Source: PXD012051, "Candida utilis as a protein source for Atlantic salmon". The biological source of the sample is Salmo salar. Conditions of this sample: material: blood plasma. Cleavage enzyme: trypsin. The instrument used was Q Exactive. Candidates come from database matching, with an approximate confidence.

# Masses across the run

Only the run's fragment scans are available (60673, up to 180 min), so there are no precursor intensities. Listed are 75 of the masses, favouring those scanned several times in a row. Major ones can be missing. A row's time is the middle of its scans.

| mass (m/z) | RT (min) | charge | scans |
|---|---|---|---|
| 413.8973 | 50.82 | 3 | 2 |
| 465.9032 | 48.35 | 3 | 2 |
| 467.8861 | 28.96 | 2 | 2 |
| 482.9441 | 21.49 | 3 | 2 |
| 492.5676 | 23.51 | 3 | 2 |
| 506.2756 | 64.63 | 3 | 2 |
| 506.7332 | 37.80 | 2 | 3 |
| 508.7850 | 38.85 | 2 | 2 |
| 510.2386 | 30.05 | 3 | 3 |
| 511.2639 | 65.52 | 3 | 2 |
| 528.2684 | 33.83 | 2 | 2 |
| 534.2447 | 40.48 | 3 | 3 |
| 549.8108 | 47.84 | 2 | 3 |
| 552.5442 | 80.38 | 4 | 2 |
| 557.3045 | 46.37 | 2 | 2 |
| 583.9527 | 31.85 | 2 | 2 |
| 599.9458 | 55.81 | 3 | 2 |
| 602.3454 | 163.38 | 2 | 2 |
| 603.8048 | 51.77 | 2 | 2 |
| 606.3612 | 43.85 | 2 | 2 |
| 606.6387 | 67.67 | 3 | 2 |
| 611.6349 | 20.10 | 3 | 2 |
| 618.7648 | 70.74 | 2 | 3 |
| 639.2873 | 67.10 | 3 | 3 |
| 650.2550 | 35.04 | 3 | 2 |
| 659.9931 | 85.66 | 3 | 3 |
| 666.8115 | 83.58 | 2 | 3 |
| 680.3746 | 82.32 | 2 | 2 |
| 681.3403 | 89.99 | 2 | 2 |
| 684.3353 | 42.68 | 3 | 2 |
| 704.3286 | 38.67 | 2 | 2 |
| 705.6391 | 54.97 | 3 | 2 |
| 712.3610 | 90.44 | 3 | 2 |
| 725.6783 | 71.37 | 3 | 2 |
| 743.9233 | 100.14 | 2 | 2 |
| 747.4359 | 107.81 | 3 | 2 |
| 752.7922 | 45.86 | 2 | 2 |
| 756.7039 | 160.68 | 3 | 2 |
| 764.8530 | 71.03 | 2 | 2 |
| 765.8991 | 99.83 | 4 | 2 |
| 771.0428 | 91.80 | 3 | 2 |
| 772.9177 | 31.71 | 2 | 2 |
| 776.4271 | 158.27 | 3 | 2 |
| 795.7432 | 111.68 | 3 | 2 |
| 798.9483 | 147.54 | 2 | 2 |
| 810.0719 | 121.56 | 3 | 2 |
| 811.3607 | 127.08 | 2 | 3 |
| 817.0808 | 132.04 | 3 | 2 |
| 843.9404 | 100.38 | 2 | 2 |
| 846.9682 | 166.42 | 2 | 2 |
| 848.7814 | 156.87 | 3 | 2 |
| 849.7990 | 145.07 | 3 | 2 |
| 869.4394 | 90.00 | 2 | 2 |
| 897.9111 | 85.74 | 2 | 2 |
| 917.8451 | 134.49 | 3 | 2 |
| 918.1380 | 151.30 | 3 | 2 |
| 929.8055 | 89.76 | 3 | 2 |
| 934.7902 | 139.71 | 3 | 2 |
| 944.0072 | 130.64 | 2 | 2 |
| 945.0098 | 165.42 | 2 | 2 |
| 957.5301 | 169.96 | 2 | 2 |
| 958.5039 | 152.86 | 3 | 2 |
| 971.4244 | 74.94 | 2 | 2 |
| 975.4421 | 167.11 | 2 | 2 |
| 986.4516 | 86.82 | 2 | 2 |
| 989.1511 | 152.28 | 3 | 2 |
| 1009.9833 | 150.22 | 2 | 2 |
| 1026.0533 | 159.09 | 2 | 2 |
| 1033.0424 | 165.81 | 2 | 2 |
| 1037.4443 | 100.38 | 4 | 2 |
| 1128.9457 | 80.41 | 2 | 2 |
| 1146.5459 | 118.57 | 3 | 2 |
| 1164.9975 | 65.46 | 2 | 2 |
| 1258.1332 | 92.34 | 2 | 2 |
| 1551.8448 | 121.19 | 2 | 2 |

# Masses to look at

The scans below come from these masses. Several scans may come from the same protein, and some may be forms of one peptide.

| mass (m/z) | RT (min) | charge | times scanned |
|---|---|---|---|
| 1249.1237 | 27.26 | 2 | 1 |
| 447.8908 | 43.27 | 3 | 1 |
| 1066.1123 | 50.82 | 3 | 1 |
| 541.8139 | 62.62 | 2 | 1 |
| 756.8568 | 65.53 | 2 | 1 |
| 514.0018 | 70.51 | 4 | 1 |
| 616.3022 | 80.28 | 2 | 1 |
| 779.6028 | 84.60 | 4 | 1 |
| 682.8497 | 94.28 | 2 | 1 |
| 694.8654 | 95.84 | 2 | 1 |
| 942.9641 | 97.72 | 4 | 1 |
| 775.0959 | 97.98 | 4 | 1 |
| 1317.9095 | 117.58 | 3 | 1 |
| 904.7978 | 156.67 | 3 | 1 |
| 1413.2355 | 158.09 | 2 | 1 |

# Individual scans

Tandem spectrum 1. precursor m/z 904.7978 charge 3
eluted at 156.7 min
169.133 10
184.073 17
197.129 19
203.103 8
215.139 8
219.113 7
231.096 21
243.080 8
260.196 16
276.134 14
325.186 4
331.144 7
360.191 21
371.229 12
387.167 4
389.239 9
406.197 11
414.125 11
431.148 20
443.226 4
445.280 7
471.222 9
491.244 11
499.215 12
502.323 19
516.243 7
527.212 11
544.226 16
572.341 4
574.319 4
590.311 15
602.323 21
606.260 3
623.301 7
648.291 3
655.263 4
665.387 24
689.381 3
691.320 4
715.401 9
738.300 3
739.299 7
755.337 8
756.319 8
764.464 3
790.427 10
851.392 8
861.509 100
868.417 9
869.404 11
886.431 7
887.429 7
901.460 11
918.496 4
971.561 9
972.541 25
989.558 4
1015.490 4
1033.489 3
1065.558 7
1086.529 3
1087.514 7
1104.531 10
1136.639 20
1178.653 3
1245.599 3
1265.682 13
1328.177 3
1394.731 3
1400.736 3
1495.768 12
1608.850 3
Labelled peaks:
260.196  y2 +LK
389.239  y3 +E
502.323  y4 +L
665.387  y5 +Y
764.464  y6 +V
861.509  y7 +P
989.558  y8 +Q
1136.639  y9 +F
1265.682  y10 +E
1394.731  y11 +E
1495.768  y12 +T
1608.850  y13 +I
431.148  b4
544.226  b5 +I
886.431  b8 +QTI
1033.489  b9 +F
1104.531  b10 +A
371.229  y3-H2O
971.561  y8-H2O
972.541  y8-NH3
414.125  b4-NH3
527.212  b5-NH3
655.263  b6-NH3
755.337  b7-H2O
756.319  b7-NH3
868.417  b8-H2O
869.404  b8-NH3
1015.490  b9-H2O
1086.529  b10-H2O
1087.514  b10-NH3
516.243  a5
169.133  int. PV-CO
197.129  int. PV
203.103  int. TE-CO
215.139  int. TI
219.113  int. FA
231.096  int. TE
276.134  int. FQ
325.186  int. QPV
360.191  int. PVY
406.197  int. YLE
445.280  int. IFAI
715.401  int. PVYLEL
887.429  b8 isotope
Likeliest peptide: SDNNIQTIFAITEEFQPVYLELK (confidence 0.99)
From: Integrin beta (ITB1, C0HBK5)

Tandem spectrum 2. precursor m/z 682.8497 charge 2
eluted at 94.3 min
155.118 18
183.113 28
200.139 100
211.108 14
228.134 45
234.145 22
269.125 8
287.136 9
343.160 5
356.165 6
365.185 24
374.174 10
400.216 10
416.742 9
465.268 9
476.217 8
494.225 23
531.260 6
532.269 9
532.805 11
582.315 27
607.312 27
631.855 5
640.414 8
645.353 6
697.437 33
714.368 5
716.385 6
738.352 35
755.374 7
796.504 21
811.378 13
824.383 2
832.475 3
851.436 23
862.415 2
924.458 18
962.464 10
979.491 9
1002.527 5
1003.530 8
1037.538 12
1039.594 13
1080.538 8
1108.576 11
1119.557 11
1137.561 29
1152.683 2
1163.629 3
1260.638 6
Labelled peaks:
234.145  y2 +SK
365.185  y3 +M
494.225  y4 +E
607.312  y5 +L
738.352  y6 +M
851.436  y7 +L
979.491  y8 +Q
1080.538  y9 +T
1137.561  y10 +G
228.134  b2 +NL
476.217  y4-H2O
962.464  y8-NH3
1119.557  y10-H2O
211.108  b2-NH3
200.139  a2
269.125  int. GTQ-H2O
287.136  int. GTQ
356.165  int. MLE-H2O
374.174  int. MLE
400.216  int. LGTQ
Likeliest peptide: NLGTQLMLEMSK (confidence 0.99)
From: Integrin beta (ITB1, C0HBK5)

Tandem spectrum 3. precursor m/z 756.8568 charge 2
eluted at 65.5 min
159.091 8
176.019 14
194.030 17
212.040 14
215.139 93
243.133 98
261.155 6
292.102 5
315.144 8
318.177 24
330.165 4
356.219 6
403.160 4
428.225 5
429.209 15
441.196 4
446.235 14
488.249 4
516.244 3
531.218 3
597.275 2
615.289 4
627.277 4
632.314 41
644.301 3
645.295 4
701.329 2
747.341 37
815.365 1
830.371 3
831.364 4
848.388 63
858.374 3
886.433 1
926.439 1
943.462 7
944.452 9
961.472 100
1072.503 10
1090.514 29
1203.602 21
Labelled peaks: -
Likeliest peptide: no reliable match

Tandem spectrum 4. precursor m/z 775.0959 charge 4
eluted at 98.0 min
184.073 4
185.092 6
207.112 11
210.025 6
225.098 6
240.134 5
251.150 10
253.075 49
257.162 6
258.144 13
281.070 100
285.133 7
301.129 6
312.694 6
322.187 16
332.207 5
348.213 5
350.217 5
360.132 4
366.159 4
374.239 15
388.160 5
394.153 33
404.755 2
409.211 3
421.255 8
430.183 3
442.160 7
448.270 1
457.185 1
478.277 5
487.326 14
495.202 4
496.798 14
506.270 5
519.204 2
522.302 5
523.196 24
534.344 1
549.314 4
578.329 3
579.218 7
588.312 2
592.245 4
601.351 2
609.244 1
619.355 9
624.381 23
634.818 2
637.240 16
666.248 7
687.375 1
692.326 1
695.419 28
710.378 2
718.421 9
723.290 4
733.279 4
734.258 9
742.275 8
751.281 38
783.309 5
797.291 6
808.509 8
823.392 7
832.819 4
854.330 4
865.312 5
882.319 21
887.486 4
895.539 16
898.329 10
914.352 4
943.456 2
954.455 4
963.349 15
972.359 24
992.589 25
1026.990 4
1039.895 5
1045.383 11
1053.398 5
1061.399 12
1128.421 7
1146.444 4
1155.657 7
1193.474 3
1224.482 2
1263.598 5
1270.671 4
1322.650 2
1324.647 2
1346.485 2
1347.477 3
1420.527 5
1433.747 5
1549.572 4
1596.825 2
Labelled peaks:
374.239  y3 +VQK
487.326  y4 +L
624.381  y5 +H
312.694  y5++
695.419  y6 +A
348.213  y6++
808.509  y7 +I
404.755  y7++
895.539  y8 +S
448.270  y8++
992.589  y9 +P
496.798  y9++
1155.657  y10 +Y
578.329  y10++
1270.671  y11 +D
1433.747  y12 +Y
1596.825  y13 +Y
1026.990  y17++
281.070  b2 +C[Pyro-carbamidomethyl]H
394.153  b3 +L
523.196  b4 +E
637.240  b5 +N
751.281  b6 +N
882.319  b7 +M
1045.383  b8 +Y
1146.444  b9 +T
832.819  b13++
914.352  b14++ +Y
1053.398  b16++ +DY
257.162  y2-H2O
258.144  y2-NH3
733.279  b6-H2O
734.258  b6-NH3
1128.421  b9-H2O
1346.485  b11-H2O
1347.477  b11-NH3
742.275  b12-H2O++
963.349  b15-NH3++
1193.474  b19-NH3++
253.075  a2
366.159  a3
495.202  a4
609.244  a5
723.290  a6
854.330  a7
185.092  int. PS
225.098  int. SH
251.150  int. HL
301.129  int. HY
322.187  int. IAH
350.217  int. HLV
360.132  int. NNM
388.160  int. SHY
421.255  int. AHLV
442.160  int. YYD
457.185  int. TMSH
478.277  int. HLVQ
506.270  int. PSIAH
519.204  int. MSHY
579.218  int. HYYD
619.355  int. PSIAHL
Likeliest peptide: C[Pyro-carbamidomethyl]HLENNMYTMSHYYDYPSIAHLVQK (confidence 0.75); or other (confidence 0.25)
From: Integrin beta (ITB1, C0HBK5), if the peptide is right

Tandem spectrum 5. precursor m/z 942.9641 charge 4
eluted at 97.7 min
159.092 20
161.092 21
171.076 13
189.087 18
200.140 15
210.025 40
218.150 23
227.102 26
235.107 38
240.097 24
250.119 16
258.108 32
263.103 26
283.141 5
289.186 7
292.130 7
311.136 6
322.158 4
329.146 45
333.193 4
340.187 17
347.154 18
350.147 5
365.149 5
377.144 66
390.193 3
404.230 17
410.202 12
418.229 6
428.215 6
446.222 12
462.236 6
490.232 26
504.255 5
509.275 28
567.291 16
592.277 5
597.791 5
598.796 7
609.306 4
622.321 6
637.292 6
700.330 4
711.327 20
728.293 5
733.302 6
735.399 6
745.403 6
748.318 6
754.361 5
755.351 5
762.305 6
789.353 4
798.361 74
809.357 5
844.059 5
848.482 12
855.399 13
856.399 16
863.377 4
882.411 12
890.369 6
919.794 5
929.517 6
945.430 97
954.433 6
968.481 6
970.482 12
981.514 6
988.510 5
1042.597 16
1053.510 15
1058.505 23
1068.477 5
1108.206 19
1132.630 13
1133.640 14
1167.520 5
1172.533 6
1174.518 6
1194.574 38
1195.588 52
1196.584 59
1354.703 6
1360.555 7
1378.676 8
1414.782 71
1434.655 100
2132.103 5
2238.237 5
Labelled peaks:
333.193  y3 +GTR
609.306  y11++
258.108  b3 +EAG
329.146  b4 +A
428.215  b5 +V
240.097  b3-H2O
311.136  b4-H2O
410.202  b5-H2O
Likeliest peptide: EAGAVDQPPSERVTENLRNIC[Carbamidomethyl]QSPC[Carbamidomethyl]QTADLVGTR (confidence 0.30); or other (confidence 0.70)

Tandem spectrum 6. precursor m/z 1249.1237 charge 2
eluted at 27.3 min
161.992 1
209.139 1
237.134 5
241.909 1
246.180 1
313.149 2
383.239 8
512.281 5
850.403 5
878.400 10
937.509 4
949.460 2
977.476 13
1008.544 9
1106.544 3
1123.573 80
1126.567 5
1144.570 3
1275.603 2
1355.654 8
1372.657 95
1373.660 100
Labelled peaks: -
Likeliest peptide: unknown

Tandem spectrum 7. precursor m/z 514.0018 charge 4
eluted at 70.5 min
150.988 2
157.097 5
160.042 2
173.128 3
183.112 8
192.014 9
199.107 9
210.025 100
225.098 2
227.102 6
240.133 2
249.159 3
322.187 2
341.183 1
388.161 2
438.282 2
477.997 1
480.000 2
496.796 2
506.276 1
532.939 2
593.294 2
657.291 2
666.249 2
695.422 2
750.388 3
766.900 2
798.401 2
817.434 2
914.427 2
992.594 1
Labelled peaks:
695.422  y6
992.594  y9 +PSI
496.796  y9++
532.939  y13+++
Likeliest peptide: TMSHYYDYPSIAHLVQK (confidence 0.55); or other (confidence 0.45)
From: Integrin beta (ITB1, C0HBK5), if the peptide is right

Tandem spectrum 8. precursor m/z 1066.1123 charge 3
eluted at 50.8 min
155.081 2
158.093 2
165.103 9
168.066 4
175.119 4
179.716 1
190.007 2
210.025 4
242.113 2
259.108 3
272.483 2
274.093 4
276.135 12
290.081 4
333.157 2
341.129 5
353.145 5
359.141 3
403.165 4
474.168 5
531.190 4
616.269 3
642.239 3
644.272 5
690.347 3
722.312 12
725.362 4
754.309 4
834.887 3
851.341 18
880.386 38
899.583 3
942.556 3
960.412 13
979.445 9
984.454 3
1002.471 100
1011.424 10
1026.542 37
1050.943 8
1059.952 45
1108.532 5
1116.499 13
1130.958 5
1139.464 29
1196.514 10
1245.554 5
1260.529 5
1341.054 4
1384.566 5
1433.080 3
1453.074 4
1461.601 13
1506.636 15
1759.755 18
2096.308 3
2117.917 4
Labelled peaks:
175.119  y1 +R
722.312  y5
851.341  y6 +E
979.445  y7 +K
1116.499  y8 +H
1245.554  y9 +E
1506.636  y11 +C[Carbamidomethyl]T
1759.755  y14 +PGV
880.386  y14++
960.412  y15++ +C[Carbamidomethyl]
2117.917  y17 +PT
1139.464  y18++ +C[Carbamidomethyl]
1260.529  y20++ +EI
276.135  b2 +FQ
333.157  b3 +G
158.093  y1-NH3
353.145  y5-NH3++
1050.943  y17-NH3++
1130.958  y18-NH3++
259.108  b2-NH3
155.081  int. GP
242.113  int. GPS
290.081  int. C[Carbamidomethyl]E
341.129  int. C[Carbamidomethyl]PT-H2O
359.141  int. C[Carbamidomethyl]PT
403.165  int. C[Carbamidomethyl]EI
474.168  int. PSC[Carbamidomethyl]E
644.272  int. PGVC[Carbamidomethyl]TE
Likeliest peptide: FQGPSC[Carbamidomethyl]EIC[Carbamidomethyl]PTC[Carbamidomethyl]PGVC[Carbamidomethyl]TEHKEC[Carbamidomethyl]VQC[Carbamidomethyl]R (confidence 0.99)
From: Integrin beta (ITB1, C0HBK5)

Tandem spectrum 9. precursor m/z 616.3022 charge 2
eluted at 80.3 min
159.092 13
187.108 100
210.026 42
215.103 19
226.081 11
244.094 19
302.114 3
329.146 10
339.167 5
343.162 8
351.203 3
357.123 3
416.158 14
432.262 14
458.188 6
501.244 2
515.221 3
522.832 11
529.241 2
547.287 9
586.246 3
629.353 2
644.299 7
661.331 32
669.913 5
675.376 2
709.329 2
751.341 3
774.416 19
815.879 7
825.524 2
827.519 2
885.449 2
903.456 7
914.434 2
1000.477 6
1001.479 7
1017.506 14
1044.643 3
Labelled peaks:
432.262  y3 +WVK
547.287  y4 +D
661.331  y5 +N
774.416  y6 +I
903.456  y7 +E
1017.506  y8 +N
215.103  b2 +DV
329.146  b3 +N
458.188  b4 +E
644.299  y5-NH3
885.449  y7-H2O
1000.477  y8-NH3
187.108  a2
226.081  int. NE-H2O
244.094  int. NE
302.114  int. DW
343.162  int. VNE
416.158  int. NDW
529.241  int. INDW
159.092  immonium W
1001.479  y8-NH3 isotope
Likeliest peptide: DVNEINDWVK (confidence 0.99)
From: Pigment epithelium-derived factor (LOC106603571, A0A1S3RKU6)

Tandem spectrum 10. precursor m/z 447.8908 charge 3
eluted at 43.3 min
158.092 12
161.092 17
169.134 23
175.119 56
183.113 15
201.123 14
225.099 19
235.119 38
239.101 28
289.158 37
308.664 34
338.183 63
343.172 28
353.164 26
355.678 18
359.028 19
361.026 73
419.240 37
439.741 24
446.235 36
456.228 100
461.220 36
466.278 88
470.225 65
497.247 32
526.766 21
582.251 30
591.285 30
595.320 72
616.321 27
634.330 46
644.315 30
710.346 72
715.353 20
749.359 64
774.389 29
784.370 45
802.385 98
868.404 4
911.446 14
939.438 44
Labelled peaks:
161.092  y2 +AA
343.172  b3 +ADR
497.247  b5 +PG
644.315  b6 +F
715.353  b7 +A
802.385  b8 +S
939.438  b9 +H
470.225  b9++
526.766  b10++ +L
591.285  b11++ +E
784.370  b8-H2O
461.220  b9-H2O++
616.321  a6
774.389  a8
911.446  a9
338.183  int. SHL
Likeliest peptide: ADRPGFASHLEAA (confidence 0.99)
From: Integrin beta (ITB1, C0HBK5)

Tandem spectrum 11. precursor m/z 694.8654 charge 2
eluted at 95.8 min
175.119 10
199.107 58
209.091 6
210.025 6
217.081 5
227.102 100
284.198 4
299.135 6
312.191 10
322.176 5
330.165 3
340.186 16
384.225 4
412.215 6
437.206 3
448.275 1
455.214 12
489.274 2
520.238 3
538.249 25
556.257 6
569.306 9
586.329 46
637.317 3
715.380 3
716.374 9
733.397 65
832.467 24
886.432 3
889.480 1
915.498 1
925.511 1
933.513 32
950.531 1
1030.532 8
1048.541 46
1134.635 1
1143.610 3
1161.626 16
Labelled peaks:
175.119  y1 +R
1048.541  y9
1161.626  y10 +L
227.102  b2 +EP
340.186  b3 +L
1030.532  y9-H2O
1143.610  y10-H2O
209.091  b2-H2O
322.176  b3-H2O
199.107  a2
312.191  a3
217.081  int. SE
Likeliest peptide: EPLEARLSTSER selected as M+1 (confidence 0.40); or other (confidence 0.60)
From: Complement C1q subcomponent subunit B (LOC106574670, A0ABM3D4G7), if the peptide is right

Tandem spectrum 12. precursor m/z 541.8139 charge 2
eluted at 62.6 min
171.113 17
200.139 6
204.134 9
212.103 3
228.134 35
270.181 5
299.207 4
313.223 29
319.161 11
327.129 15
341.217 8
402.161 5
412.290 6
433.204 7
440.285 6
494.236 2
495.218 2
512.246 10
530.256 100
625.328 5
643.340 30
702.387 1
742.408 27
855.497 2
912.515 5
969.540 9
Labelled peaks:
204.134  y2 +GK
319.161  y3 +D
433.204  y4 +N
530.256  y5 +P
643.340  y6 +L
742.408  y7 +V
855.497  y8 +I
912.515  y9 +G
969.540  y10 +G
171.113  b2 +LG
228.134  b3 +G
341.217  b4 +I
440.285  b5 +V
512.246  y5-H2O
625.328  y6-H2O
200.139  a3
313.223  a4
412.290  a5
212.103  int. PN
270.181  int. GIV
327.129  int. PND
Likeliest peptide: LGGIVLPNDGK (confidence 0.99)
From: Integrin beta (ITB1, C0HBK5)

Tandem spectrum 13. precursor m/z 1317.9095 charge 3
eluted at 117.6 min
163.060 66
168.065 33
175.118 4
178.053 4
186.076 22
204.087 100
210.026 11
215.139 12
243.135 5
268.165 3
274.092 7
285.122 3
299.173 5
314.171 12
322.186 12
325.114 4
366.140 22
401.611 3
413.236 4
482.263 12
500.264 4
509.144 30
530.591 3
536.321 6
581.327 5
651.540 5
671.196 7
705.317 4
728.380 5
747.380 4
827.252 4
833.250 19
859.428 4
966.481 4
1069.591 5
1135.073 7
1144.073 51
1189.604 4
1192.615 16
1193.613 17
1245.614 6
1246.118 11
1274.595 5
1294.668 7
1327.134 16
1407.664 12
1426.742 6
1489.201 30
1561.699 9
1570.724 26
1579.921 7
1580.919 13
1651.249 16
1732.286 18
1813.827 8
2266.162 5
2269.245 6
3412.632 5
Labelled peaks:
175.118  y1 +R
322.186  y2 +F
536.321  y4 +IT
966.481  y7 +EDW
1561.699  y24++
Likeliest peptide: DMEEHGQMWSLYEDWQEGFQEKAKEDWITFR selected as M+3 (confidence 0.25); or DMEEHGQ[Deamidated]MWSLYEDWQEGFQEKAKEDWITFR selected as M+2 (confidence 0.25); or other (confidence 0.50)
The extra dalton could be deamidation or an isotope peak.
From: Cytoplasmic dynein 2 heavy chain 1 (dync2h1, A0ABM3FBQ2), if the peptide is right

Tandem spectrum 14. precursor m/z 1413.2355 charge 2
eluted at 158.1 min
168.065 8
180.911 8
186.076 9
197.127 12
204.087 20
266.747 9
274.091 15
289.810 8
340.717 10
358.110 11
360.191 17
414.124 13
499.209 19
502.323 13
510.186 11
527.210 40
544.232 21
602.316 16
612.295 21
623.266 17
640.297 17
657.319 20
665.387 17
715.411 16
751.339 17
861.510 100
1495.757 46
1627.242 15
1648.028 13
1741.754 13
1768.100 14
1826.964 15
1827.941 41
Against scan 1, the neutral mass is about 113.08 Da heavier. Shared peaks include scan 1's y4, y5, y7 and y12. Moved by the same mass: that scan's b4 to 544.232 (b5 here), b5 to 657.319 (b6 here).
Labelled peaks:
502.323  y4
665.387  y5 +Y
861.510  y7 +PV
1495.757  y12
1826.964  y15 +FAI
544.232  b5
657.319  b6 +I
527.210  b5-NH3
640.297  b6-NH3
197.127  int. PV
360.191  int. PVY
602.316  int. PVYLE
Likeliest peptide: LSDNNIQTIFAITEEFQPVYLELK (confidence 0.90)
From: Integrin beta (ITB1, C0HBK5)

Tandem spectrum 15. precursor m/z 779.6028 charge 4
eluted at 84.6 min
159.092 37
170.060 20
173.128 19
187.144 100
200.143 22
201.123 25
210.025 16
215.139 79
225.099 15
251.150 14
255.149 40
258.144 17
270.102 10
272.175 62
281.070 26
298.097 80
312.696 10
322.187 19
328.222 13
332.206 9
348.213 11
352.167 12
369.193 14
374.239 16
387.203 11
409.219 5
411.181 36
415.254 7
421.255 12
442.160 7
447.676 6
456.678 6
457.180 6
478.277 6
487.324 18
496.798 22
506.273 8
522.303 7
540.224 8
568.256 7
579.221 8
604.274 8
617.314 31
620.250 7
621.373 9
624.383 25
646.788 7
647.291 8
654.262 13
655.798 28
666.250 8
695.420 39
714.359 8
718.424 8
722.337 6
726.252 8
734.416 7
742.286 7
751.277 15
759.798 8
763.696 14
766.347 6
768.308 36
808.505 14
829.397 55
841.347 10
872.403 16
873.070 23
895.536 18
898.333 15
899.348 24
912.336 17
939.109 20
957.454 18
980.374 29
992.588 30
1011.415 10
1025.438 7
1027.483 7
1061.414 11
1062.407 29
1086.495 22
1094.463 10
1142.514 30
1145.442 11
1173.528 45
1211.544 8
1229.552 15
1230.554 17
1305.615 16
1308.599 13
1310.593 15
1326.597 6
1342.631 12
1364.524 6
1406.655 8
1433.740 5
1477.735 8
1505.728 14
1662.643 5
Labelled peaks:
374.239  y3 +VQK
487.324  y4 +L
624.383  y5 +H
312.696  y5++
695.420  y6 +A
348.213  y6++
808.505  y7 +I
895.536  y8 +S
992.588  y9 +P
496.798  y9++
1433.740  y12 +YDY
298.097  b2 +C[Carbamidomethyl]H
411.181  b3 +L
540.224  b4 +E
654.262  b5 +N
768.308  b6 +N
899.348  b7 +M
1062.407  b8 +Y
759.798  b12++
980.374  b15++ +YYD
258.144  y2-NH3
751.277  b6-NH3
1145.442  b9-H2O
270.102  a2
322.187  int. IAH
409.219  int. SIAH
421.255  int. AHLV
442.160  int. YYD
478.277  int. HLVQ
506.273  int. PSIAH
579.221  int. HYYD
Likeliest peptide: C[Carbamidomethyl]HLENNMYTMSHYYDYPSIAHLVQK selected as M+1 (confidence 0.90)
From: Integrin beta (ITB1, C0HBK5)

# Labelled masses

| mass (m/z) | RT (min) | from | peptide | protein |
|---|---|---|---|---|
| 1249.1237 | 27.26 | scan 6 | unlabelled | - |
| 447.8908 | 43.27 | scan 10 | ADRPGFASHLEAA | ITB1 |
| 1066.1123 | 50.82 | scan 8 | FQGPSC[Carbamidomethyl]EIC[Carbamidomethyl]PTC[Carbamidomethyl]PGVC[Carbamidomethyl]TEHKEC[Carbamidomethyl]VQC[Carbamidomethyl]R | ITB1 |
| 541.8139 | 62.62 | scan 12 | LGGIVLPNDGK | ITB1 |
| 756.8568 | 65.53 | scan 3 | unlabelled | - |
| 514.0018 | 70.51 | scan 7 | TMSHYYDYPSIAHLVQK (uncertain) | ITB1, if the peptide is right |
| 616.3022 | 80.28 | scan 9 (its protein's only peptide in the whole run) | DVNEINDWVK | Pigment epithelium-derived factor (A0A1S3RKU6) (rests on one peptide) |
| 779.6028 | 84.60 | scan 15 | C[Carbamidomethyl]HLENNMYTMSHYYDYPSIAHLVQK selected as M+1 | ITB1 |
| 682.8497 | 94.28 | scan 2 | NLGTQLMLEMSK | ITB1 |
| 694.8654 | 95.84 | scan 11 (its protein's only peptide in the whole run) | EPLEARLSTSER selected as M+1 (only a guess) | Complement C1q subcomponent subunit B (A0ABM3D4G7), if the peptide is right (rests on one peptide) |
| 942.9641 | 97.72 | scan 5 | EAGAVDQPPSERVTENLRNIC[Carbamidomethyl]QSPC[Carbamidomethyl]QTADLVGTR (only a guess) | - |
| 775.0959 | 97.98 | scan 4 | C[Pyro-carbamidomethyl]HLENNMYTMSHYYDYPSIAHLVQK (uncertain) | ITB1, if the peptide is right |
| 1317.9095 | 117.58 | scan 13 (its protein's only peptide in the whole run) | DMEEHGQMWSLYEDWQEGFQEKAKEDWITFR selected as M+3 (only a guess) | dync2h1, if the peptide is right (rests on one peptide) |
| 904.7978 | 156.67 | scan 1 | SDNNIQTIFAITEEFQPVYLELK | ITB1 |
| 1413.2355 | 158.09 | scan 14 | LSDNNIQTIFAITEEFQPVYLELK | ITB1 |

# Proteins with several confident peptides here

- Scans 1, 2, 8, 10, 12, 14 and 15: 7 peptides of Integrin beta (ITB1, C0HBK5). These scans cover residues 175-186, 290-349, 626-651 and 743-755 of its 767 residues. Scans 4 and 7 may belong here too.